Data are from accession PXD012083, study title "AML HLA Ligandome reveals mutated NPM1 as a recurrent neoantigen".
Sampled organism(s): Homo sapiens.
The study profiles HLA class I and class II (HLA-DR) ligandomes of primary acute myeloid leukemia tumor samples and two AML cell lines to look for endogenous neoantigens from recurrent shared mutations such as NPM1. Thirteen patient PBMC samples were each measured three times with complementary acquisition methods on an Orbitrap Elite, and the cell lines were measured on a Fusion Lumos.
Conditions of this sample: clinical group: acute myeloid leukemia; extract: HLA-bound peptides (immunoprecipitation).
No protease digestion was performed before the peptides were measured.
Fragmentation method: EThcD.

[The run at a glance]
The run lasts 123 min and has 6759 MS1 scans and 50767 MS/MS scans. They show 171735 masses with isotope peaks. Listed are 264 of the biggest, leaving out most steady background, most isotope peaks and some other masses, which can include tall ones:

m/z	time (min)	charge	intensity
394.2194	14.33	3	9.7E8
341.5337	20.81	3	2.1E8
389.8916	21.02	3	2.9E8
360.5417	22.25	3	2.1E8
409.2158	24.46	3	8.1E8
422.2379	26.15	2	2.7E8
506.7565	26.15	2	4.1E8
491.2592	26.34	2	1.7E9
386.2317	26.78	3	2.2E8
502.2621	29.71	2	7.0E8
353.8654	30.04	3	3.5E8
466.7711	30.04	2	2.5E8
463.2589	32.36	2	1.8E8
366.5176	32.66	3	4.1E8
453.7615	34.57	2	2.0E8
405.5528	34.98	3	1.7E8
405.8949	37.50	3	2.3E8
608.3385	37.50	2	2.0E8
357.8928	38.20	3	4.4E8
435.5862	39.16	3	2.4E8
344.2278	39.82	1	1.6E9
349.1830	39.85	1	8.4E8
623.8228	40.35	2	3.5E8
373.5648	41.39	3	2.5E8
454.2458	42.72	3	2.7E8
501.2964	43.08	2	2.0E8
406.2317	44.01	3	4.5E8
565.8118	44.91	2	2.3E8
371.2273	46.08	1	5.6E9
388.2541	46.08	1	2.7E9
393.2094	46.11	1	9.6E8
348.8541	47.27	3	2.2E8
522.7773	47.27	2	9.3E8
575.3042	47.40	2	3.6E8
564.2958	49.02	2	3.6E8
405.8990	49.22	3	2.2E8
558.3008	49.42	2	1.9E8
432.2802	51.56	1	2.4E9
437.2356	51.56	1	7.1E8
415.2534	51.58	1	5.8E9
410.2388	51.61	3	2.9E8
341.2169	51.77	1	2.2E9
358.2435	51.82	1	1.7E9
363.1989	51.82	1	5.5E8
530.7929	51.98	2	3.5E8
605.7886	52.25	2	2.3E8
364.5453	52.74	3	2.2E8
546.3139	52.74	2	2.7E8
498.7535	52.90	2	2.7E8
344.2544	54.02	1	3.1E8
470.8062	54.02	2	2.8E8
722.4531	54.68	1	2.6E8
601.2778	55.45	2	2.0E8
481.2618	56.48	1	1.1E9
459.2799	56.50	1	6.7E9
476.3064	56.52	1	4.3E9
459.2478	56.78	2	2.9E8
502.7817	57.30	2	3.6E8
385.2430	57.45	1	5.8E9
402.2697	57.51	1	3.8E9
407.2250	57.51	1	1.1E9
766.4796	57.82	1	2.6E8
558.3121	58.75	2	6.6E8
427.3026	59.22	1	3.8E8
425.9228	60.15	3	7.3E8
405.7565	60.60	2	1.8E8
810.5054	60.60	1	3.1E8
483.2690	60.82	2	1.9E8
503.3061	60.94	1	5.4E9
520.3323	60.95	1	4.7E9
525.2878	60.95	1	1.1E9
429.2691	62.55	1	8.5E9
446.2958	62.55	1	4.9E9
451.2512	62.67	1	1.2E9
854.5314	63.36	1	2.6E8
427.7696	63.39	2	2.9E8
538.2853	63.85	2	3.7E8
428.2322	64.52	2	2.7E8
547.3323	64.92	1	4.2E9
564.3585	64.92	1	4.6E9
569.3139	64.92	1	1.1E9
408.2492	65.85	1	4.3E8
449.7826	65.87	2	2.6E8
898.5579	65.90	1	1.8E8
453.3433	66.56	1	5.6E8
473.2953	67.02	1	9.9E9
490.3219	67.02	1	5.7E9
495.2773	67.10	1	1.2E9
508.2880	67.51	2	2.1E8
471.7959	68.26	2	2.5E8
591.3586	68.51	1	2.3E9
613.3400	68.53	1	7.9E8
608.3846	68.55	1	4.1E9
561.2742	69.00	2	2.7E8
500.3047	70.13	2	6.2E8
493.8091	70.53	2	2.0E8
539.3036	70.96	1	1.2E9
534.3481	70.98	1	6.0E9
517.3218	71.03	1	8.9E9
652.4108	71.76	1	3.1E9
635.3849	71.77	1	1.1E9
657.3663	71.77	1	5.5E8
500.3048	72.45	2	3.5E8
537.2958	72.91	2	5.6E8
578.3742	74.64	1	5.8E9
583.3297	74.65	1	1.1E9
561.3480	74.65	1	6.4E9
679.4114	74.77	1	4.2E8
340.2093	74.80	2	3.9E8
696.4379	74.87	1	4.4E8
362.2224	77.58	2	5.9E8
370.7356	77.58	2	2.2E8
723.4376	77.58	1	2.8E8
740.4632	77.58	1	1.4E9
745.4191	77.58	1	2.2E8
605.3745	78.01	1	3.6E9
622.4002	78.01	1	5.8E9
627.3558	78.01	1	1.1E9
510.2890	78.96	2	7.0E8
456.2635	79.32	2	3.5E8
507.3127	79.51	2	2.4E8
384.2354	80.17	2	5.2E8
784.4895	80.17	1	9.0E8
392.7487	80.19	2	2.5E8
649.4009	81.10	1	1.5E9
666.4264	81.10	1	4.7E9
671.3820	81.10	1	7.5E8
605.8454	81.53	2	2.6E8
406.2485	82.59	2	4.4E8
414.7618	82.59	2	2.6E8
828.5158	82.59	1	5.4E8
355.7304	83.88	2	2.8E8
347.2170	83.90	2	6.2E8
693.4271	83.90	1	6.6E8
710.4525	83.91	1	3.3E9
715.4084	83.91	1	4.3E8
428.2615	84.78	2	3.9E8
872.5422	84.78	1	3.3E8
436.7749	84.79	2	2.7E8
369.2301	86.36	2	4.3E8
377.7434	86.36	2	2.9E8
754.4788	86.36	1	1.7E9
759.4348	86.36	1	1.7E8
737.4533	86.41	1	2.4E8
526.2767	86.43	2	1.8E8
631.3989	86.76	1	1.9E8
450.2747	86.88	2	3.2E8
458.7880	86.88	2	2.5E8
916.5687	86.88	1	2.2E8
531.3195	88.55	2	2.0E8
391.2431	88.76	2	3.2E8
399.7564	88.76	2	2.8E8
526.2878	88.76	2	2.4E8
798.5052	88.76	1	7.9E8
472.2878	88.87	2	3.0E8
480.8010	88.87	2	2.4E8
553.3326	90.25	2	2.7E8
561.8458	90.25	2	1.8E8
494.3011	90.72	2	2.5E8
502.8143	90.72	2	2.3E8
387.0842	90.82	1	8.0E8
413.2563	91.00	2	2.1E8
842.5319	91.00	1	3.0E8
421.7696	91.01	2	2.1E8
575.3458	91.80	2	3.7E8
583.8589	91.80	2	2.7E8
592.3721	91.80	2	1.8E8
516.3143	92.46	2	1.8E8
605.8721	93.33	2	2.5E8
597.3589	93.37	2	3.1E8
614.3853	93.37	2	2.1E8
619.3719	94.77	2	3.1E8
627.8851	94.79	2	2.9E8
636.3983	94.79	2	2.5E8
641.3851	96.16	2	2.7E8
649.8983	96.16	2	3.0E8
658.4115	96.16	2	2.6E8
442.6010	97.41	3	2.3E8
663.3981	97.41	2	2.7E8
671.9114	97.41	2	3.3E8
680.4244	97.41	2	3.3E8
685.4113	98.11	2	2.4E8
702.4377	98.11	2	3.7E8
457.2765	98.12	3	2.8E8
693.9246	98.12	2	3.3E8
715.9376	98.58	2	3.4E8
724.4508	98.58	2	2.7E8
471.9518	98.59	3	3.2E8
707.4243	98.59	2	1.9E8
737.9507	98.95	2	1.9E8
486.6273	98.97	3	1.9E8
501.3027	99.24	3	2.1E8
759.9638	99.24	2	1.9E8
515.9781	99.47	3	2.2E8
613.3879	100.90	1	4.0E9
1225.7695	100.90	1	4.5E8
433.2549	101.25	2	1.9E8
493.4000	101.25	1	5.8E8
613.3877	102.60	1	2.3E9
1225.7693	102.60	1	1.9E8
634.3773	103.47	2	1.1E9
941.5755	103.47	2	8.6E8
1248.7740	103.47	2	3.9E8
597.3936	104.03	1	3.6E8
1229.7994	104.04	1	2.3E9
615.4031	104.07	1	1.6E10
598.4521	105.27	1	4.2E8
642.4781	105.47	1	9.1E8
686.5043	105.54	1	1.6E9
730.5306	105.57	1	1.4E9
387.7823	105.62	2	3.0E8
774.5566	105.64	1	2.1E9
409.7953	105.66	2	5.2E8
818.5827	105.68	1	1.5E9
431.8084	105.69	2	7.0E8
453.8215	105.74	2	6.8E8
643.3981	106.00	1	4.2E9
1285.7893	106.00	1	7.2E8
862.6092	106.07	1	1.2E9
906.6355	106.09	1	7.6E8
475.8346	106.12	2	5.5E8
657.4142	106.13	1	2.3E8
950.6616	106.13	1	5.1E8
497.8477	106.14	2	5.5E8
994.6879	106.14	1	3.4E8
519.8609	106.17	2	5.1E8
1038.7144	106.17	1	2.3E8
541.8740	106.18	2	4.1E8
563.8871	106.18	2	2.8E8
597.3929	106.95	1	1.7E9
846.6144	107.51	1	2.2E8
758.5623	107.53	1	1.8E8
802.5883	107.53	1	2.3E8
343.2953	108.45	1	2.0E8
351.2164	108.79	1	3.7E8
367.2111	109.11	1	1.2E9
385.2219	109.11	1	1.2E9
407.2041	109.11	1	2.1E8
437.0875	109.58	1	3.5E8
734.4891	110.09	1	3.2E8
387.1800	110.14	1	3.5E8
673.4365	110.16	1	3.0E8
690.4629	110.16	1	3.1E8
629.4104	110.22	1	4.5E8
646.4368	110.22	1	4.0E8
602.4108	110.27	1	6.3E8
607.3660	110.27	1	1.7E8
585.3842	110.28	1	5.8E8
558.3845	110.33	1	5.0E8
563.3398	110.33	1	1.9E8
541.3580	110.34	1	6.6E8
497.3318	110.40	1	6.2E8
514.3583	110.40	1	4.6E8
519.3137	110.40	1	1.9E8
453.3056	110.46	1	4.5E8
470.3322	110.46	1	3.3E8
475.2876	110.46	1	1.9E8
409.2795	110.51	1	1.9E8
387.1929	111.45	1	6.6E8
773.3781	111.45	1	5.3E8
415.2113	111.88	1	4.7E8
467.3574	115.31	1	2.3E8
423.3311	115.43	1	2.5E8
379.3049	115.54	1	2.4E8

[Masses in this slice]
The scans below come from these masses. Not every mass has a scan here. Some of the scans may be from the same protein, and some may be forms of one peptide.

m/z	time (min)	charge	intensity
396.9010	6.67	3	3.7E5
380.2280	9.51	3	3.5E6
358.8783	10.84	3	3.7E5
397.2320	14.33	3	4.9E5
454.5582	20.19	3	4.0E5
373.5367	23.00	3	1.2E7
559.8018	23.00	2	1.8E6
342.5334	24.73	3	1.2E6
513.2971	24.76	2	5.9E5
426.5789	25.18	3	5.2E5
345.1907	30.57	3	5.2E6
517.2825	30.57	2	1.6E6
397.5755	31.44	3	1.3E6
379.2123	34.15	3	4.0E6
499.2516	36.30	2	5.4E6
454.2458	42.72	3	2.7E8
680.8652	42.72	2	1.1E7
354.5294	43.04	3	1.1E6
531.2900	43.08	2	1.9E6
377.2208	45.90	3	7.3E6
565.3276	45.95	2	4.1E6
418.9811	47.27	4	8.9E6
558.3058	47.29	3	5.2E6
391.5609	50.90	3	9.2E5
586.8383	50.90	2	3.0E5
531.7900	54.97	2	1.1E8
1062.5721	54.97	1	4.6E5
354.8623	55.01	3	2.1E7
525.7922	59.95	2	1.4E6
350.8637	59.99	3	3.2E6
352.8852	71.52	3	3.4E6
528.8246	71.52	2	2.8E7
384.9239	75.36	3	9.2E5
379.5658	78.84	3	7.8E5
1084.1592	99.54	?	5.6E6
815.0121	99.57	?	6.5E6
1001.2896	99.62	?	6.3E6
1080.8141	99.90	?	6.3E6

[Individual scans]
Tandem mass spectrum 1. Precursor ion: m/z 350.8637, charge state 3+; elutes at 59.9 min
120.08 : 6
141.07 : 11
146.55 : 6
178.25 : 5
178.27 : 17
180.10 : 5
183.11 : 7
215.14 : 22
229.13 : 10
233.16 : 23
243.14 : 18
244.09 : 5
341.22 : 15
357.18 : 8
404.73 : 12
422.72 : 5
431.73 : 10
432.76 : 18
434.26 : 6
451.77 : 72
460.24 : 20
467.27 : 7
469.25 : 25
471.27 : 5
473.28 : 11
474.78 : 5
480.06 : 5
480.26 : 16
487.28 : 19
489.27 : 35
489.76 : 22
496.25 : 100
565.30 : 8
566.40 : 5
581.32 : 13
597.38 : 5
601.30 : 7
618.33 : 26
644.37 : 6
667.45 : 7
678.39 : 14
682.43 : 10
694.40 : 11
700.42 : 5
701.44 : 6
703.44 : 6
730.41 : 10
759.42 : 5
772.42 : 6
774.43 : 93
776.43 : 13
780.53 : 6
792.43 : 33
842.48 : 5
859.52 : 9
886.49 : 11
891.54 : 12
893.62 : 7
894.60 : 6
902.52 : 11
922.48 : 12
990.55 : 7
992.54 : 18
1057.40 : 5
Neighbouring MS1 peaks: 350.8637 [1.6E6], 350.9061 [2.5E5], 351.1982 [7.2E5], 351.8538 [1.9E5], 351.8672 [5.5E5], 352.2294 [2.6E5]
ID: LENIMRKF
Match probability: 99%
Identified fragments: c6+ 774.43 | c7++ 451.77 | z6+ 792.43 | c5+ 618.33 | y7++ 469.25 | a2+ 215.14 | y7-H2O++ 460.24 | c4+ 487.28 | b2+ 243.14 | z5+ 678.39 | y4+ 581.32 | z7+H+ 922.48 | y6++ 404.73 | c7+ 902.52 | y5+ 694.40 | b3+ 357.18 | z4+ 565.30 | b5+ 601.30 | imm. F 120.08 | z3+ 434.26 | internal-EN 244.09

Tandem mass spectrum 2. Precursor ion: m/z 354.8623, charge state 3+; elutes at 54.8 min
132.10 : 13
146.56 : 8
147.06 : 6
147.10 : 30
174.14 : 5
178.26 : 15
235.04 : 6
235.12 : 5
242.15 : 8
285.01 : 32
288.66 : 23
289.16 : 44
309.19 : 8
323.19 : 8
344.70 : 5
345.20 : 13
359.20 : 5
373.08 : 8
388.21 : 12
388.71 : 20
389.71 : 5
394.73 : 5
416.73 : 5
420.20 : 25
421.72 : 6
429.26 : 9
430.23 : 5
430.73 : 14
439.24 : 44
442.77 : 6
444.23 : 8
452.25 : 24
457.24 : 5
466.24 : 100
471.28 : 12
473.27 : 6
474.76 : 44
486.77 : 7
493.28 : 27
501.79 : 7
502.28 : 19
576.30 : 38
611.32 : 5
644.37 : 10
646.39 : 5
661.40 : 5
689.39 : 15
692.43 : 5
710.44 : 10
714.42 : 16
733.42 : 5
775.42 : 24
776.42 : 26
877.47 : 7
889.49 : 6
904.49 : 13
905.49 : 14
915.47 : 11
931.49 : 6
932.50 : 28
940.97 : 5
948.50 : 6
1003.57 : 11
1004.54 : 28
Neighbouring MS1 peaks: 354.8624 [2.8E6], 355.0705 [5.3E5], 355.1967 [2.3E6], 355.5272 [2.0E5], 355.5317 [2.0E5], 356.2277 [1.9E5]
ID: DRMRLSTAL
Match probability: 98%
Identified fragments: b8++ 466.24 | c8++ 474.76 | c7++ 439.24 | c2+ 289.16 | c4+ 576.30 | c6+ 776.42 | c3+ 420.20 | z7+ 775.42 | c4++ 288.66 | c6++ 388.71 | c5+ 689.39 | b7++ 430.73 | c5++ 345.20 | y1+ 132.10 | z7++ 388.21 | c7+ 877.47 | c8+ 948.50 | b8+ 931.49 | b7-H2O++ 421.72 | b8-H2O++ 457.24

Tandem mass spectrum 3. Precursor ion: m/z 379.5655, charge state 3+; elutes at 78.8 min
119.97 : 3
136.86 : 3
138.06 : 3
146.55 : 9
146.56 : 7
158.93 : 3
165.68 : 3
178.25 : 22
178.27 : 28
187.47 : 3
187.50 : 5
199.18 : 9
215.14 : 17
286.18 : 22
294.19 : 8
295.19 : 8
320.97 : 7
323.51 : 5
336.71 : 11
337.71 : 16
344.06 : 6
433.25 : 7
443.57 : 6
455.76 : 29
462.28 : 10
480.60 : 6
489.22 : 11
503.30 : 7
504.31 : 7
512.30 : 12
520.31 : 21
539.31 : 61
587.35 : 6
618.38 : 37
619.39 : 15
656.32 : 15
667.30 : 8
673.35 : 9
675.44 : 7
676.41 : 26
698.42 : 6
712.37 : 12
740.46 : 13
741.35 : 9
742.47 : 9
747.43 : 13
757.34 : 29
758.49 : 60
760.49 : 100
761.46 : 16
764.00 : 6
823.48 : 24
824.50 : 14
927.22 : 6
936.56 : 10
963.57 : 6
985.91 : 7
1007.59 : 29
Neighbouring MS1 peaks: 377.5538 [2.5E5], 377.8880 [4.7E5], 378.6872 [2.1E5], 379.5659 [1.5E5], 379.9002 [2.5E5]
ID: LLFERFIAK
Match probability: 99%
Identified fragments: z5+ 618.38 | y7++ 455.76 | c8+ 1007.59 | c5+ 676.41 | c6+ 823.48 | c4+ 520.31 | z5+H+ 619.39 | z6+ 747.43 | y8++ 512.30 | c7+ 936.56 | z4+ 462.28 | a2+ 199.18 | c8++ 504.31 | b4+ 503.30

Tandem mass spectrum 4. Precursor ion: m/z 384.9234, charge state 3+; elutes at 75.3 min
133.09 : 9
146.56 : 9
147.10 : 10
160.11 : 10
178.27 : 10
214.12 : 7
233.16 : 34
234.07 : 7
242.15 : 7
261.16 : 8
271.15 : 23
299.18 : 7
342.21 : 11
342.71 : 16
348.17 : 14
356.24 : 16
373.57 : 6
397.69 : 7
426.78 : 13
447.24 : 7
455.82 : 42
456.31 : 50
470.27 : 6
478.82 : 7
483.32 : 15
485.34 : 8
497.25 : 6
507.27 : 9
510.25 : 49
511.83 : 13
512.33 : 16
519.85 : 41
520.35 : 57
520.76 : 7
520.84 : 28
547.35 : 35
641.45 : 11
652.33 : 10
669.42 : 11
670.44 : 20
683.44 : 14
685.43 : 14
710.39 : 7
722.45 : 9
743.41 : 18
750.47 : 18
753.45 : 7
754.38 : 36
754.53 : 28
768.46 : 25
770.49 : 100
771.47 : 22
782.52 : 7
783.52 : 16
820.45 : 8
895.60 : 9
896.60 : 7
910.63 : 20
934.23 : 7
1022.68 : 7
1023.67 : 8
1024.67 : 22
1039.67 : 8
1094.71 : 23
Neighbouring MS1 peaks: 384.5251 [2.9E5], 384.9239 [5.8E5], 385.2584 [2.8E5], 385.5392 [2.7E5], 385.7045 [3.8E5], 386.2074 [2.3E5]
ID: LQLLRLRQI
Match probability: 99%
Identified fragments: y8++ 520.35 | y7++ 456.31 | c7++ 455.82 | c8++ 519.85 | c6+ 754.53 | z8+H+ 1024.67 | z5+H+ 670.44 | c7+ 910.63 | z8++ 512.33 | y8-NH3++ 511.83 | c5+ 641.45 | z5+ 669.42 | z7+ 895.60 | z8+ 1023.67 | c4+ 485.34 | y8+ 1039.67 | z6+ 782.52 | b2+ 242.15

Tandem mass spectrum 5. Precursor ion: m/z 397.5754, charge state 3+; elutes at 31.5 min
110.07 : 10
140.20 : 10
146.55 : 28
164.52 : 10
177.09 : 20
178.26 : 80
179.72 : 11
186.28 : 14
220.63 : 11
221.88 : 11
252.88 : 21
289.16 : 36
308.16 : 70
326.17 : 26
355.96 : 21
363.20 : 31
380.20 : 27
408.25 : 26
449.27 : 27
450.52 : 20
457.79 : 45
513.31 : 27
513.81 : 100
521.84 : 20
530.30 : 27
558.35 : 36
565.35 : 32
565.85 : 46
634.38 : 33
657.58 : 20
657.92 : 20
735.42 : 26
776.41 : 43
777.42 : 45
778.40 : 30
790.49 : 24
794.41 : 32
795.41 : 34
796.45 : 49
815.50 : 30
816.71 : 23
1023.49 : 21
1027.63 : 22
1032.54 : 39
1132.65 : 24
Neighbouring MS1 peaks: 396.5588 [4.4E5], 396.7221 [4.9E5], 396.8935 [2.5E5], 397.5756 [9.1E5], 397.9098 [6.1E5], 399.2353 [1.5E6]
ID: DRIRRTVKF
Match probability: 99%
Identified fragments: c7++ 457.79 | c2+ 289.16 | c4+ 558.35 | z5+ 634.38 | c6+ 815.50 | b8++ 513.31 | b7++ 449.27 | c6++ 408.25 | z6+ 790.49 | c8++ 521.84

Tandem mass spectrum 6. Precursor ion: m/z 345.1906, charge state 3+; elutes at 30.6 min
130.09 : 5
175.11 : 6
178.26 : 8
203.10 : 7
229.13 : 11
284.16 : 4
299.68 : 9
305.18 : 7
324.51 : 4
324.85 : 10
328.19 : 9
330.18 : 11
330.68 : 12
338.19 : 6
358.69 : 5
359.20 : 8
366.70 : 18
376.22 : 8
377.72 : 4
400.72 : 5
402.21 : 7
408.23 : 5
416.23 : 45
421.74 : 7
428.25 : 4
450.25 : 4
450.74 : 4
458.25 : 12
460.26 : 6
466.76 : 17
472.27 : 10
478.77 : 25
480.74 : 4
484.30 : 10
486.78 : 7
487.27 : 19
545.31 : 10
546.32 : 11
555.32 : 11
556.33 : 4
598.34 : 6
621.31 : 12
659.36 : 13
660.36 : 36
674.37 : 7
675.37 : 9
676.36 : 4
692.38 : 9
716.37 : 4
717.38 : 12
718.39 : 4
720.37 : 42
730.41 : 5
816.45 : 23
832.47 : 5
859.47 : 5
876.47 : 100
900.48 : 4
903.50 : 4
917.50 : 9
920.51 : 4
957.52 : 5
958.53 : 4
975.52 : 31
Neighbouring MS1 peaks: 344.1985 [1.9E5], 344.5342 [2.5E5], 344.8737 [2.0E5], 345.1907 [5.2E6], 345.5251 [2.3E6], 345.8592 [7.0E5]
ID: TTVGNMVRR
Match probability: 99%
Identified fragments: c8+ 876.47 | y7++ 416.23 | c7+ 720.37 | z5+H+ 660.36 | y6++ 366.70 | y8++ 466.76 | z5+ 659.36 | y8-NH3++ 458.25 | c6+ 621.31 | z4+H+ 546.32 | z5++ 330.18 | z4+ 545.31 | z8+H+ 917.50 | y5+ 675.37 | c4+ 376.22 | b4+ 359.20 | b2+ 203.10 | a2+ 175.11 | y5++ 338.19 | z6++ 358.69 | z7++ 408.23 | b3-H2O+ 284.16 | z6+ 716.37

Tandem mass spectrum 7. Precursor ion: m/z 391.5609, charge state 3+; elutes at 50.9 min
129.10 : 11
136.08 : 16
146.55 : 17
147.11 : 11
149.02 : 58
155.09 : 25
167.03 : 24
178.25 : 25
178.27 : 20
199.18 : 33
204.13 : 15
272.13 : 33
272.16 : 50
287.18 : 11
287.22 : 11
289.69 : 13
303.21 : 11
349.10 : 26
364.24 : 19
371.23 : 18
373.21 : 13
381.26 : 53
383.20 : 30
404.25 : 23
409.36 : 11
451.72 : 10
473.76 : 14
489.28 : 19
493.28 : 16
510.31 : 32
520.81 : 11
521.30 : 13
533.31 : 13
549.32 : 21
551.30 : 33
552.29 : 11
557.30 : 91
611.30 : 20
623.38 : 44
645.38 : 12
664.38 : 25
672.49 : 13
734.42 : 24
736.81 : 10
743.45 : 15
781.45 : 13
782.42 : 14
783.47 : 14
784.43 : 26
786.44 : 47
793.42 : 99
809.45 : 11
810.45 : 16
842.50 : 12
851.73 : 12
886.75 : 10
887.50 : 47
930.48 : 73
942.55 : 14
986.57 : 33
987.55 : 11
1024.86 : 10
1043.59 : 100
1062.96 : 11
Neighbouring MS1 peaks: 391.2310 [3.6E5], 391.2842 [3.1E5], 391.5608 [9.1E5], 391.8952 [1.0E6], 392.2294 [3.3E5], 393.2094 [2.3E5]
ID: LIHEIYTVGK
Match probability: 99%
Identified fragments: c9+ 1043.59 | z7+ 793.42 | z8+ 930.48 | c3+ 381.26 | c7+ 887.50 | c6+ 786.44 | a2+ 199.18 | c8+ 986.57 | z5+ 551.30 | c4+ 510.31 | z6+ 664.38 | y4+ 404.25 | b3+ 364.24 | b4+ 493.28 | imm. Y 136.08 | y2+ 204.13 | y8++ 473.76 | y9-H2O++ 521.30 | y3+ 303.21 | y7+ 809.45 | y1-H2O+ 129.10 | z3+ 287.18 | y1+ 147.11

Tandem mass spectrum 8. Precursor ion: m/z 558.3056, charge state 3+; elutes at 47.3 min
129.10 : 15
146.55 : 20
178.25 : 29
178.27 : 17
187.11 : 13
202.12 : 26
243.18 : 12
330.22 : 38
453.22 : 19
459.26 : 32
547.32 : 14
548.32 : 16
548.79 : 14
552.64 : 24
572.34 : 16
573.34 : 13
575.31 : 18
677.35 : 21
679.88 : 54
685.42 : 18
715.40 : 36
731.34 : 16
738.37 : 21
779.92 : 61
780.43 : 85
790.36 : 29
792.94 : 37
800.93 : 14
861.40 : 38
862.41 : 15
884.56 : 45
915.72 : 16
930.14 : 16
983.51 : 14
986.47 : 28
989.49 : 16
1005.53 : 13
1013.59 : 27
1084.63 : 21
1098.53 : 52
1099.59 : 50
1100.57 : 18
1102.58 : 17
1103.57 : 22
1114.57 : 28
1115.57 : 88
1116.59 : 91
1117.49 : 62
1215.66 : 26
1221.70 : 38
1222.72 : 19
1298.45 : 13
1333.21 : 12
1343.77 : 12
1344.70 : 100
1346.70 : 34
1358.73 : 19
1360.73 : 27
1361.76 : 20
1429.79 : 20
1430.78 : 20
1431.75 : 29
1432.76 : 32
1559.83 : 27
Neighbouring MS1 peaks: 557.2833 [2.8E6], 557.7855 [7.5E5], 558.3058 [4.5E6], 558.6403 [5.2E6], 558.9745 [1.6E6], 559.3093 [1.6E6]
ID: KPSELLKAEAHHAEL
Match probability: 99%
Identified fragments: z12+ 1344.70 | c14++ isotope 780.43 | c14++ 779.92 | c12++ 679.88 | c8+ 884.56 | z8+ 861.40 | c11+ 1221.70 | c3+ 330.22 | c13++ 715.40 | c4+ 459.26 | z13+ isotope 1432.76 | z13+ 1431.75 | z7+ 790.36 | y12+ 1360.73 | c9+ 1013.59 | z11+ 1215.66 | parent-NH3+++ 552.64 | c10+ 1084.63 | y6+ 677.35 | c13+ 1429.79 | z4+ 453.22 | c12+ 1358.73 | y10-H2O+ 1100.57 | c6+ 685.42 | z10+ 1102.58 | z9+ 989.49 | c5+ 572.34 | c2+ 243.18

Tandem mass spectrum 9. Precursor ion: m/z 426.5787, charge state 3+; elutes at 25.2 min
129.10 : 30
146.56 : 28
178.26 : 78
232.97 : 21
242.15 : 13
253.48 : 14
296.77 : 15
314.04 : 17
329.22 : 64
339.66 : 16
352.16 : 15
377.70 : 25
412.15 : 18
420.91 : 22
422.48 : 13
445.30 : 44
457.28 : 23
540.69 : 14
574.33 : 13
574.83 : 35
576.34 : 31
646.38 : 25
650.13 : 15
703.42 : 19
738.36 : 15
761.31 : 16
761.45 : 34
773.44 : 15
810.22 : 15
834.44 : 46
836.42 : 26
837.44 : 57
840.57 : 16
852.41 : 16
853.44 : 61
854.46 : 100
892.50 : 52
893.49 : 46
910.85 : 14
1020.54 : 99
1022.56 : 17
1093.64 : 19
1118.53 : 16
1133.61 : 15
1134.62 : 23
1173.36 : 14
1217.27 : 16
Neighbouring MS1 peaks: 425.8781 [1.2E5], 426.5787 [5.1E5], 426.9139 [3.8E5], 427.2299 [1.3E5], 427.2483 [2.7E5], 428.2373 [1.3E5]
ID: KIWMGKMQKK
Match probability: 99%
Identified fragments: c8+ 1020.54 | c7+ 892.50 | z7+ 834.44 | c3+ 445.30 | c9++ 574.83 | c6+ 761.45 | c4+ 576.34 | y1-H2O+ 129.10 | z5+ 646.38 | z9+H+ 1134.62 | parent-NH3+++ 420.91 | z9+ 1133.61

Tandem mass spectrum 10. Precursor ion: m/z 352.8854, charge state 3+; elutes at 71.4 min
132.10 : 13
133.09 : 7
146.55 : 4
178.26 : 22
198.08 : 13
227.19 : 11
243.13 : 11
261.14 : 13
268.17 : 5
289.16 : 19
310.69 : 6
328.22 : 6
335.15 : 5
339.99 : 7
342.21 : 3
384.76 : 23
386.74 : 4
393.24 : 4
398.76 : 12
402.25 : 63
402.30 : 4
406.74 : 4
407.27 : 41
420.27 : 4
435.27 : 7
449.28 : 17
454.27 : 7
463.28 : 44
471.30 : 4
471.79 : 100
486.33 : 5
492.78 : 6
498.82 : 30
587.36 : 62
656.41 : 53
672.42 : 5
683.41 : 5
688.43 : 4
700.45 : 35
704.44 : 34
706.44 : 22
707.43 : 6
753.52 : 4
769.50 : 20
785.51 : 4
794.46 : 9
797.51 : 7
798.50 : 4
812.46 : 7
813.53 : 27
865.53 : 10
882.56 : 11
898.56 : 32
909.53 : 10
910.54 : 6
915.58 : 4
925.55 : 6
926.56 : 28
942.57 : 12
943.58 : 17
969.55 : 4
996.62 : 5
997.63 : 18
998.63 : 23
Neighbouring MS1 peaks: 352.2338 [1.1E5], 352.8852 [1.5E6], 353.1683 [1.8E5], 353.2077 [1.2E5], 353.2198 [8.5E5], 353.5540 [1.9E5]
ID: DRIKGIIEL
Match probability: 99%
Identified fragments: c8++ 471.79 | c3+ 402.25 | c5+ 587.36 | z6+ 656.41 | b8++ 463.28 | c7++ 407.27 | c6+ 700.45 | c7+ 813.53 | z7+ 769.50 | c2+ 289.16 | y2+ 261.14 | y1+ 132.10 | c8+ 942.57 | b7++ 398.76 | y2-H2O+ 243.13 | b8-H2O++ 454.27 | b8+ 925.55 | y6+ 672.42 | b6+ 683.41 | z4+ 471.30 | y7+ 785.51 | b6++ 342.21

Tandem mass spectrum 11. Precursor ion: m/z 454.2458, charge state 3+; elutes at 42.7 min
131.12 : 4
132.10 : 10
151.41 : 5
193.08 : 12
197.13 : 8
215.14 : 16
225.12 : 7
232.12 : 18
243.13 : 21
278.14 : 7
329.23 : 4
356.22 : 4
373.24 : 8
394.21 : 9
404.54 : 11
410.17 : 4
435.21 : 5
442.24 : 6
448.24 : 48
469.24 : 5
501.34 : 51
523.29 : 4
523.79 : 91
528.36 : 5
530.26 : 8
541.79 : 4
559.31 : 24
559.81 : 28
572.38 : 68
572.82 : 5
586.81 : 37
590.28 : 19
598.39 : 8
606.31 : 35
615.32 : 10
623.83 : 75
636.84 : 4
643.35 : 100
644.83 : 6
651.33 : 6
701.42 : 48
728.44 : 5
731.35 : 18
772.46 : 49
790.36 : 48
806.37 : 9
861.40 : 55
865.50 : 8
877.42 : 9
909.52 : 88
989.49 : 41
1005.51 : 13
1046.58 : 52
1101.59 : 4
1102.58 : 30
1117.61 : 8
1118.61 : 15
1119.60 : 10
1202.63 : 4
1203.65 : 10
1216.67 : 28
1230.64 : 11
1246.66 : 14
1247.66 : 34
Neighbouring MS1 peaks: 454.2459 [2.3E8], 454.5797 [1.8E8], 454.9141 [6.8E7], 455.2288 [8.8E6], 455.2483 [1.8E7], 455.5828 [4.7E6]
Against scan 8, the neutral mass is about 312.18 Da lighter. Recurring here: that scan's z7+, z8+, z9+ and z10+. Shifted by that mass: that scan's c6+ to 373.24 (c3+ here), c8+ to 572.38 (c5+ here), c9+ to 701.42 (c6+ here), c10+ to 772.46 (c7+ here), c11+ to 909.52 (c8+ here).
ID: ELLKAEAHHAEL
Match probability: 99%
Identified fragments: c9++ 523.79 | c8+ 909.52 | c11++ 623.83 | c5+ 572.38 | z8+ 861.40 | c9+ 1046.58 | c4+ 501.34 | c7+ 772.46 | parent-H2O+++ 448.24 | c6+ 701.42 | z7+ 790.36 | z9+ 989.49 | z10+ 1102.58 | z11+H+ 1216.67 | y10++ 559.81 | c10++ 559.31 | b2+ 243.13 | z5+ 590.28 | a2+ 215.14 | c11+ 1246.66 | y9+ 1005.51 | b11++ 615.32 | y1+ 132.10 | y8+ 877.42 | y7+ 806.37 | c3+ 373.24 | c10+ 1117.61 | b2-H2O+ 225.12 | y4+ 469.24 | b10-H2O++ 541.79 | b3+ 356.22

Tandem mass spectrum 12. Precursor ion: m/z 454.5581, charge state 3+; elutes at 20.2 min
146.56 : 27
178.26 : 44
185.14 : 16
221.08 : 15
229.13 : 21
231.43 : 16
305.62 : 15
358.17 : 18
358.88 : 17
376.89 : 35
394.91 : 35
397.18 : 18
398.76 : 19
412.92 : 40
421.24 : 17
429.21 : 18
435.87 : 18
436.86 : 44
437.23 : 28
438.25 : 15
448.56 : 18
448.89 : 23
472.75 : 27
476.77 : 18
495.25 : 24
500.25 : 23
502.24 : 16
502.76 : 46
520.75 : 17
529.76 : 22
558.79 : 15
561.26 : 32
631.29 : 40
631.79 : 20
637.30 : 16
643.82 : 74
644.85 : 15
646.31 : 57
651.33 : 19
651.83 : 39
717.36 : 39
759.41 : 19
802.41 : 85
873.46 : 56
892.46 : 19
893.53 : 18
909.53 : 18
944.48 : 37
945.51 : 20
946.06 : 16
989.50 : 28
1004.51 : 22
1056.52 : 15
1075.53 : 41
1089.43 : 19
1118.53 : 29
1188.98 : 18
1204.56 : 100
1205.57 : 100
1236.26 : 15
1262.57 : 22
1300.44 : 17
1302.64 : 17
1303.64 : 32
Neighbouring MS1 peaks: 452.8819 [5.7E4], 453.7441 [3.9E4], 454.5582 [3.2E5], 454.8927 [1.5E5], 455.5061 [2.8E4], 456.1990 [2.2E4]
ID: EVEDRRAAMER
Match probability: 99%
Identified fragments: c10+ isotope 1205.57 | c10+ 1204.56 | c6+ 802.41 | c5+ 646.31 | c7+ 873.46 | y8++ 502.76 | c9+ 1075.53 | z6+ 717.36 | c8+ 944.48 | z5+ 561.26 | c7++ 437.23 | z8+H+ 989.50 | c8++ 472.75 | parent-NH3+++ 448.89 | b9++ 529.76 | y8+ 1004.51 | parent-H2O+++ 448.56 | b9-H2O++ 520.75

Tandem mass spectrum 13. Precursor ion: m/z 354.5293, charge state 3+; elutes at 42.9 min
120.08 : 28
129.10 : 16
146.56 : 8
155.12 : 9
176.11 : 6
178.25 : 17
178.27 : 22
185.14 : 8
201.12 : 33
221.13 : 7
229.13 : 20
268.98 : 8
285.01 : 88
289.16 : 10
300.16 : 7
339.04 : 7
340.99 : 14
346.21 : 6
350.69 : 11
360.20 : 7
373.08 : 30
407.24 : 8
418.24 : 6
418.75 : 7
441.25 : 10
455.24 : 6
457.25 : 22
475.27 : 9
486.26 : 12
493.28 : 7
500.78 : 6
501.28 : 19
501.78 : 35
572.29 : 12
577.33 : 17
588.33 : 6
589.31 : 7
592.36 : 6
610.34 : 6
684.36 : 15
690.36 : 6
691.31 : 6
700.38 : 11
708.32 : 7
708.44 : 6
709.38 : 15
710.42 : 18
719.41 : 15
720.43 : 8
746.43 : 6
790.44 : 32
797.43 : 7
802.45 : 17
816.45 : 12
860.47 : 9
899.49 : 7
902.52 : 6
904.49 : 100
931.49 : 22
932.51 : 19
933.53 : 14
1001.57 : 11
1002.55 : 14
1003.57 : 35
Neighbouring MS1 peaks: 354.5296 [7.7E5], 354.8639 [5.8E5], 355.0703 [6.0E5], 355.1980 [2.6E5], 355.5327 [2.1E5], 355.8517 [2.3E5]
ID: FTIKDPANR
Match probability: 99%
Identified fragments: c8+ 904.49 | c7+ 790.44 | imm. F 120.08 | y4+ 457.25 | y4++ 229.13 | c6+ 719.41 | z6+ 684.36 | y5+ 572.29 | y6++ 350.69 | y6+ 700.38 | y2+ 289.16 | y7++ 407.24 | z7+ 797.43 | a2+ 221.13 | y3+ 360.20

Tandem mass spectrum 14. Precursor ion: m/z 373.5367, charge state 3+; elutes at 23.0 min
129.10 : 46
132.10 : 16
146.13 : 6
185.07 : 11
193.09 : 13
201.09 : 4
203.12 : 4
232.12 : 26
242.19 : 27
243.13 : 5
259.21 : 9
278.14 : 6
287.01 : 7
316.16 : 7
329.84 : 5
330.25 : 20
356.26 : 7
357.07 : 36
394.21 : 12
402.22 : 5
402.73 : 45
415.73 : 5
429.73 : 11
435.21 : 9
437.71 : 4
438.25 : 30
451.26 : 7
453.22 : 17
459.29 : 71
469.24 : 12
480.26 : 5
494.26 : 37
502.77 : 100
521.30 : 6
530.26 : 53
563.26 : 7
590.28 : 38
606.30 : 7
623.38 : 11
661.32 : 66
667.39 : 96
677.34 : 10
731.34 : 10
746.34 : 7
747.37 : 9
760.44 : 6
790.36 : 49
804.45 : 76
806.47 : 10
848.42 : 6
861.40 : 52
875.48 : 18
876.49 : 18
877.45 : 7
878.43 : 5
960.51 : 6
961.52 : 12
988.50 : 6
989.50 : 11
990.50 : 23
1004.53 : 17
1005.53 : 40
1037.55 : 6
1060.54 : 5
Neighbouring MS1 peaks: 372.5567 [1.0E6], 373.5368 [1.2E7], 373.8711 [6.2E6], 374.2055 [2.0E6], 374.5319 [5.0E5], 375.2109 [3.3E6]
Compared with scan 11, the neutral mass is about 242.13 Da lighter. The peaks in common include that scan's y1+, y4+, z5+, z7+ and z8+. Shifted by that mass, divided by the ion's charge: scan 11's b11++ to 494.26 (b9++ here), c4+ to 259.21 (c2+ here), c5+ to 330.25 (c3+ here), c6+ to 459.29 (c4+ here), c8+ to 667.39 (c6+ here).
ID: LKAEAHHAEL
Match probability: 99%
Identified fragments: c9++ 502.77 | c6+ 667.39 | c7+ 804.45 | c4+ 459.29 | z6+ 661.32 | z8+ 861.40 | z7+ 790.36 | c7++ 402.73 | z5+ 590.28 | b9++ 494.26 | c8++ 438.25 | b2+ 242.19 | z9+H+ 990.50 | c3+ 330.25 | c8+ isotope 876.49 | c8+ 875.48 | z4+ 453.22 | c9+ 1004.53 | y1+ 132.10 | b7++ 394.21 | y4+ 469.24 | b8++ 429.73 | y6+ 677.34 | c2+ 259.21 | z3+ 316.16 | y5+ 606.30 | y2-H2O+ 243.13 | internal-AE 201.09

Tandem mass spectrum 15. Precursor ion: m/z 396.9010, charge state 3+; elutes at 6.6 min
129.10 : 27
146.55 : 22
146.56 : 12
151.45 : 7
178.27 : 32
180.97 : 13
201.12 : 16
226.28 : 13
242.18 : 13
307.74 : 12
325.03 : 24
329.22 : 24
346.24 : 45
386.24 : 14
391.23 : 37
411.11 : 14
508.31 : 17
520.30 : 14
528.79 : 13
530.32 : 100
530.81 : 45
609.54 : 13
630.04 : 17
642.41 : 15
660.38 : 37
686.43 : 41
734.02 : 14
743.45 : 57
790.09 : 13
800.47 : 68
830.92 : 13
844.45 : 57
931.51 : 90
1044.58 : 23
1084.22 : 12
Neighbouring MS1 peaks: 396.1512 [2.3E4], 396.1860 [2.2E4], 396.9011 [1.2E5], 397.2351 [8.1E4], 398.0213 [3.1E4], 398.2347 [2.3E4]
ID: KLSSPRGGMKK
Match probability: 99%
Identified fragments: c10++ 530.32 | c9+ 931.51 | c8+ 800.47 | c7+ 743.45 | z8+ 844.45 | y10++ 530.81 | c3+ 346.24 | c6+ 686.43 | parent-NH3+++ 391.23 | z6+ 660.38 | y1-H2O+ 129.10 | b3+ 329.22 | z10+ 1044.58 | internal-LS 201.12 | y5+ 520.30 | b2+ 242.18

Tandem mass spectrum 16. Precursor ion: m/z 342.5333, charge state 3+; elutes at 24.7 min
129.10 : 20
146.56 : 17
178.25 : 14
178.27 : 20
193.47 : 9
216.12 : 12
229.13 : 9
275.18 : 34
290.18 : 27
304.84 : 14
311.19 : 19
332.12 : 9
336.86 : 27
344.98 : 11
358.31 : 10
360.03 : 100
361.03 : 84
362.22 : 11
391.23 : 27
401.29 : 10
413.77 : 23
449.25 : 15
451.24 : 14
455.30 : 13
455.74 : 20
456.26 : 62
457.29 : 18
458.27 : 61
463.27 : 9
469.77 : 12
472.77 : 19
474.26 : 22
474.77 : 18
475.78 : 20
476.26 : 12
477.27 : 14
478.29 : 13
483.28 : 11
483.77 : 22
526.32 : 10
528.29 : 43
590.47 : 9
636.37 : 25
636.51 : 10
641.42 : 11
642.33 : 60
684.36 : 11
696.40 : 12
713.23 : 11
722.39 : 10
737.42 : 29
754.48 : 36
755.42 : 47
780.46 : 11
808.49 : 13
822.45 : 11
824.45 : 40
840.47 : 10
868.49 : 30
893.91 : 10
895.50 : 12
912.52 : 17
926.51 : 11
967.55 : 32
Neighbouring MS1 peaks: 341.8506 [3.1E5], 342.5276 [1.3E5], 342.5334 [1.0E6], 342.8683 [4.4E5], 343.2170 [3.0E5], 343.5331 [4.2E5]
ID: KGSTHNLRL
Match probability: 99%
Identified fragments: c8++ 456.26 | c6+ 642.33 | c7+ 755.42 | c5+ 528.29 | z7+ 824.45 | z6+ 737.42 | parent-NH3+++ 336.86 | c3+ 290.18 | c4+ 391.23 | z5+ 636.37 | y8++ 449.25 | y7-H2O+ 822.45 | y7+ 840.47 | y3+ 401.29

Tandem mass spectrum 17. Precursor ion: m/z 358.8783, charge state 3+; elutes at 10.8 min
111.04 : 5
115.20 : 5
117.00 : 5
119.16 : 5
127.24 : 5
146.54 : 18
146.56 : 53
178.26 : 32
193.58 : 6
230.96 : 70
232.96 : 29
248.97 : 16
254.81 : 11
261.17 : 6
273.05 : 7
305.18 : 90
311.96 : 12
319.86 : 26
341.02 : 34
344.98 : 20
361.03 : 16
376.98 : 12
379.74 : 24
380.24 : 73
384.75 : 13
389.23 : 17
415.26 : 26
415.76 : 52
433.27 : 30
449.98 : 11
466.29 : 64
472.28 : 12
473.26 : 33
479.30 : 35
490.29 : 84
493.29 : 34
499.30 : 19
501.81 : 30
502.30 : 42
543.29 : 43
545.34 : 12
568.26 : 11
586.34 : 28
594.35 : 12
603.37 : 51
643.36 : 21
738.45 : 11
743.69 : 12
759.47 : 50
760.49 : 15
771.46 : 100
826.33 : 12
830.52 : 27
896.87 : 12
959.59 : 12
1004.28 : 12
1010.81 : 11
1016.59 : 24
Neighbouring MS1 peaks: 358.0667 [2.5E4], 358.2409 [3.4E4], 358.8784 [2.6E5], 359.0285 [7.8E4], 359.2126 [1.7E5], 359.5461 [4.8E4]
ID: MRKGLRATAA
Match probability: 99%
Identified fragments: z8+ 771.46 | c2+ 305.18 | c4+ 490.29 | c6++ 380.24 | c8++ 466.29 | c7++ 415.76 | c5+ 603.37 | c6+ 759.47 | b9++ 493.29 | b4+ 473.26 | c9++ 501.81 | c3+ 433.27 | b5+ 586.34 | c7+ 830.52 | z7+ 643.36 | y9++ 472.28

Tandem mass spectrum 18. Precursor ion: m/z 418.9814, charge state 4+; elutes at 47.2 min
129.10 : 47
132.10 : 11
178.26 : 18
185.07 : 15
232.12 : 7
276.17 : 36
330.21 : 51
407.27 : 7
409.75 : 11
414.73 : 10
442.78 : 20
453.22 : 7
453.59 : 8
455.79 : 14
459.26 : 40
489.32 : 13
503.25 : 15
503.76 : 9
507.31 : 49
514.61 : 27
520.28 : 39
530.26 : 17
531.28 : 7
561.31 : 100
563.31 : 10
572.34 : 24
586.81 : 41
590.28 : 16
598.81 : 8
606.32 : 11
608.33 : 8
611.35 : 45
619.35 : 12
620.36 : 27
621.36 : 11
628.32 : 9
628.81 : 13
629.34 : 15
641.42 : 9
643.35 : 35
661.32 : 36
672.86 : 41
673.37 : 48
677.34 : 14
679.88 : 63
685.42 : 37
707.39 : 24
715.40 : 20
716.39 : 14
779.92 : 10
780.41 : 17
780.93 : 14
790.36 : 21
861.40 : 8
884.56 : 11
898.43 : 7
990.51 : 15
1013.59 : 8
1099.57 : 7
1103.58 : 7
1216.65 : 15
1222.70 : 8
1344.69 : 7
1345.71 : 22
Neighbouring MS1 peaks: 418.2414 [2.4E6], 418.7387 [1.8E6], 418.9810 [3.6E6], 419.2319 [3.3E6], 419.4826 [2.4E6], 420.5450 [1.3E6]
The same neutral mass as scan 8, in a different charge state and at about the same time. Recurring here: that scan's c12++, c13++, c14++, y6+, z4+, z7+, z8+ and z12+.
ID: KPSELLKAEAHHAEL
Match probability: 99%
Identified fragments: c12++ 679.88 | c3+ 330.21 | c9++ 507.31 | c11++ 611.35 | z12++ 672.86 | c4+ 459.26 | c14+++ 520.28 | c6+ 685.42 | z6+ 661.32 | b14+++ 514.61 | c5+ 572.34 | z12+H+ 1345.71 | z7+ 790.36 | c8++ 442.78 | c13++ 715.40 | z5+ 590.28 | z9+H+ 990.51 | y6+ 677.34 | c8+ 884.56 | y1+ 132.10 | c14++ 779.92 | parent-NH3++++ 414.73 | z11++ 608.33 | z8+ 861.40 | c9+ 1013.59 | c12+++ 453.59 | z12+ 1344.69 | z10+H+ 1103.58 | z4+ 453.22 | c7++ 407.27

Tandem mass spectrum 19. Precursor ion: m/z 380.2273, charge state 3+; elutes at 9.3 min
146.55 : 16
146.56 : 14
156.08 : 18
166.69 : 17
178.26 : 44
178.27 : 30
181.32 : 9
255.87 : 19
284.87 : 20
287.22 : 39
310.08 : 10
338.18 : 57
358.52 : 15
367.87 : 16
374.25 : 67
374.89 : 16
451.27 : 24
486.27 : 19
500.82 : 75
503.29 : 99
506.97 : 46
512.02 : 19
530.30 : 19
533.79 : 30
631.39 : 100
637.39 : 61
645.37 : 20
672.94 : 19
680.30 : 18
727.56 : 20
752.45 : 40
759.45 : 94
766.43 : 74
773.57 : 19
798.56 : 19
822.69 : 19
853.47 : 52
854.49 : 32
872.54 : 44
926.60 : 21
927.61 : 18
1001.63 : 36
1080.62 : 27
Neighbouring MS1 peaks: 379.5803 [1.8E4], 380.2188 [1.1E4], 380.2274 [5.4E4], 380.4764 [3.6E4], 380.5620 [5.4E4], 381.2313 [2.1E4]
ID: RLSEKQLKH
Match probability: 99%
Identified fragments: c5+ 631.39 | c4+ 503.29 | c6+ 759.45 | c8++ 500.82 | z6+ 766.43 | c3+ 374.25 | z5+ 637.39 | z7+ 853.47 | c7+ 872.54 | c2+ 287.22 | y1+ 156.08

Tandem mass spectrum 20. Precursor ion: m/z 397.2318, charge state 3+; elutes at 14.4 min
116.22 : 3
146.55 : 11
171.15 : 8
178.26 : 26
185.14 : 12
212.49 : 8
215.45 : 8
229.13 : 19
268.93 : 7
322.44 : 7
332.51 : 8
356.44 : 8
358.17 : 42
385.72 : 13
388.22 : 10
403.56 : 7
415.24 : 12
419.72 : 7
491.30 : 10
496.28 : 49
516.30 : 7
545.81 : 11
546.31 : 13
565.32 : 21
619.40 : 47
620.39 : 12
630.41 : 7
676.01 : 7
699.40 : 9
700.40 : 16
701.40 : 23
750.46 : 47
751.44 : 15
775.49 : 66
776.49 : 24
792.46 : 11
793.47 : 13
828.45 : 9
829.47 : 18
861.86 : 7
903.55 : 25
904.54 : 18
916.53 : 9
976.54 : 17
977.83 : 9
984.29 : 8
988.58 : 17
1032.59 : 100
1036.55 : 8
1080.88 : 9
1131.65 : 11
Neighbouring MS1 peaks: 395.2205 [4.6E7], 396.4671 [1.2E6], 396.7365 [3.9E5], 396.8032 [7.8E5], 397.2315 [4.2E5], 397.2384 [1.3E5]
ID: VVFQKRQER
Match probability: 99%
Identified fragments: c8+ 1032.59 | c6+ 775.49 | y7++ 496.28 | c5+ 619.40 | c7+ 903.55 | z5+H+ 701.40 | z6+H+ 829.47 | z7+H+ 976.54 | z5+ 700.40 | y8++ isotope 546.31 | y8++ 545.81 | c4+ 491.30 | y5-NH3+ 699.40 | z6+ 828.45 | a2+ 171.15

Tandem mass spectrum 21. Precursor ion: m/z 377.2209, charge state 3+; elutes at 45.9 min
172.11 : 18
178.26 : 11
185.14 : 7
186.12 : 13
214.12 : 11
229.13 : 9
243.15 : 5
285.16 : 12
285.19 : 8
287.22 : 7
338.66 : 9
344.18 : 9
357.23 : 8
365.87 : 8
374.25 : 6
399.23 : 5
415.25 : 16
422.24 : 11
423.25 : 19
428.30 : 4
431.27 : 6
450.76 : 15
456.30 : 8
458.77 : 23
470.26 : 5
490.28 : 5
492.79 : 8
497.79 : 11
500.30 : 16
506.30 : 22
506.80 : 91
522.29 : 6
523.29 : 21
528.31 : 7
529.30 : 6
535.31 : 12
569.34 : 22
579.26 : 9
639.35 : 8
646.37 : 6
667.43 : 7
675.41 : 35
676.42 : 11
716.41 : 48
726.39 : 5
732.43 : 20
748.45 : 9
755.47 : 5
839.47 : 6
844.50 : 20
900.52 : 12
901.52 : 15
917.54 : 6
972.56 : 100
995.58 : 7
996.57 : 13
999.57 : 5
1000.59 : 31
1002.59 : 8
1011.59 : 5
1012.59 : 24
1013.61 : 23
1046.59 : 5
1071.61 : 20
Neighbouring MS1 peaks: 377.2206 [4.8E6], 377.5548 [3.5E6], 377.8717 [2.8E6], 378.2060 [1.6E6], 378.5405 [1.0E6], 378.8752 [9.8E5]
ID: NVAPGIFKQR
Match probability: 99%
Identified fragments: c9+ 972.56 | c7+ 716.41 | z5+ 675.41 | z9+H+ 1000.59 | y8++ 458.77 | c6+ 569.34 | z6+ 732.43 | c8+ 844.50 | y7++ 423.25 | z9++ 500.30 | z3+ 415.25 | z8++ 450.76 | z8+H+ 901.52 | a2+ 186.12 | b3+ 285.16 | z8+ 900.52 | b2+ 214.12 | z5+H+ 676.42 | y6+ 748.45 | y3+ 431.27 | c4+ 399.23

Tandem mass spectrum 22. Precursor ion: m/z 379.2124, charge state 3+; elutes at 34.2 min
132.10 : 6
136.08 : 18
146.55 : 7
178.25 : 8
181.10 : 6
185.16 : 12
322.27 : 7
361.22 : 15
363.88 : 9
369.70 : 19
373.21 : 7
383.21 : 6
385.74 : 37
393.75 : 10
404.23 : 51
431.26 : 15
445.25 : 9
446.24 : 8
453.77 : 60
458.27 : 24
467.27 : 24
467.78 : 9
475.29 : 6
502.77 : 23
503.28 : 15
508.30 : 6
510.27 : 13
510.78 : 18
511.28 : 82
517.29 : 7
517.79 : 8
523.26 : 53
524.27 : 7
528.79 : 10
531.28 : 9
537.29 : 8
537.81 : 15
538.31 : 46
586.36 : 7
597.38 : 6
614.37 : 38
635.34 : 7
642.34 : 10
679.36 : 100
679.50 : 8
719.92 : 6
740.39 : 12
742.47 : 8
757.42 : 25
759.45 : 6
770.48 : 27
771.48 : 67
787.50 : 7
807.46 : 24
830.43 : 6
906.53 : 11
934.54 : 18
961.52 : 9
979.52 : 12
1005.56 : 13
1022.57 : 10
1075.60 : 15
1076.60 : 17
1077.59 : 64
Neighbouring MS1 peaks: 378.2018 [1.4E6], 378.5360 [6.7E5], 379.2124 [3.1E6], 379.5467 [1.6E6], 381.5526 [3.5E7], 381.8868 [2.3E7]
ID: DAYRRKVDL
Match probability: 99%
Identified fragments: c5+ 679.36 | c8++ 511.28 | z6+H+ 771.48 | c7++ 453.77 | c4+ 523.26 | c6++ 404.23 | z5+ 614.37 | z6++ 385.74 | z6+ 770.48 | z7++ 467.27 | c6+ 807.46 | z4+ 458.27 | b8++ 502.77 | imm. Y 136.08 | c7+ 906.53 | y6++ 393.75 | b7++ 445.25 | parent-H2O+++ 373.21 | y1+ 132.10

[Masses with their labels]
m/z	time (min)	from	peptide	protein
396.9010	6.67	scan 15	KLSSPRGGMKK	RPL7
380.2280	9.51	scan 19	RLSEKQLKH	SPDL1
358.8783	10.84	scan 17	MRKGLRATAA	UNC5C
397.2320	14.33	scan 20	VVFQKRQER	LMAN2
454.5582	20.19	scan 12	EVEDRRAAMER	SPDL1
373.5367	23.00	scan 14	LKAEAHHAEL	SDF2
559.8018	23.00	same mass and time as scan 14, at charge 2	LKAEAHHAEL	SDF2
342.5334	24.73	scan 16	KGSTHNLRL	UNC5C
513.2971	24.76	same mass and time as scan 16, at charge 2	KGSTHNLRL	UNC5C
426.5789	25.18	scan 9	KIWMGKMQKK	SERPINH1
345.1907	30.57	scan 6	TTVGNMVRR	EIF2B2
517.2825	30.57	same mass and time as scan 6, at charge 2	TTVGNMVRR	EIF2B2
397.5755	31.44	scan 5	DRIRRTVKF	MDC1
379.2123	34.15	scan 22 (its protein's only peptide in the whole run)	DAYRRKVDL	TBC1D31 (rests on one peptide)
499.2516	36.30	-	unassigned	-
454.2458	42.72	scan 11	ELLKAEAHHAEL	SDF2
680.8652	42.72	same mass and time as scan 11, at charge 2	ELLKAEAHHAEL	SDF2
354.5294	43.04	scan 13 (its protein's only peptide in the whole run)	FTIKDPANR	GAA (rests on one peptide)
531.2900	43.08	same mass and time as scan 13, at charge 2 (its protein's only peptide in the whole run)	FTIKDPANR	GAA (rests on one peptide)
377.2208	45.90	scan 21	NVAPGIFKQR	USP24
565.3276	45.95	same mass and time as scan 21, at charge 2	NVAPGIFKQR	USP24
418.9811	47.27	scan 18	KPSELLKAEAHHAEL	SDF2
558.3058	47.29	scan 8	KPSELLKAEAHHAEL	SDF2
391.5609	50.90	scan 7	LIHEIYTVGK	RPL7
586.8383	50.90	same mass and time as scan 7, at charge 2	LIHEIYTVGK	RPL7
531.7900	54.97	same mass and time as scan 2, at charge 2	DRMRLSTAL	CENPH
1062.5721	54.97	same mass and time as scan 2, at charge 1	DRMRLSTAL	CENPH
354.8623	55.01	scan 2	DRMRLSTAL	CENPH
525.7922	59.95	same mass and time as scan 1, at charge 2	LENIMRKF	RNF138
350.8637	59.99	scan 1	LENIMRKF	RNF138
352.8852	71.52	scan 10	DRIKGIIEL	USP24
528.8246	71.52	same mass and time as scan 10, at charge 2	DRIKGIIEL	USP24
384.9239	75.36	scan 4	LQLLRLRQI	RPL7
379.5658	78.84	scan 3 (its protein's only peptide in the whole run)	LLFERFIAK	CERS5 (rests on one peptide)
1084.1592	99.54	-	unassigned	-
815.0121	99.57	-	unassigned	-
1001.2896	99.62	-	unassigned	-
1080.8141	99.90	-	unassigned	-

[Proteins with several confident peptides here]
- Scans 4, 7 and 15: 3 peptides of Large ribosomal subunit protein uL30 (RPL7, P18124). These scans cover residues 109-117, 190-199 and 212-222 of its 248 residues.
- Scans 8, 11, 14 and 18: 3 peptides of Stromal cell-derived factor 2 (SDF2, Q99470). These scans cover residues 197-211 of its 211 residues.
- Scans 10 and 21: 2 peptides of Ubiquitin carboxyl-terminal hydrolase 24 (USP24, Q9UPU5). These scans cover residues 457-465 and 2358-2367 of its 2620 residues.
- Scans 12 and 19: 2 peptides of Protein Spindly (SPDL1, Q96EA4). These scans cover residues 124-132 and 260-270 of its 605 residues.
- Scans 16 and 17: 2 peptides of Netrin receptor UNC5C (UNC5C, O95185). These scans cover residues 1-10 and 735-743 of its 931 residues.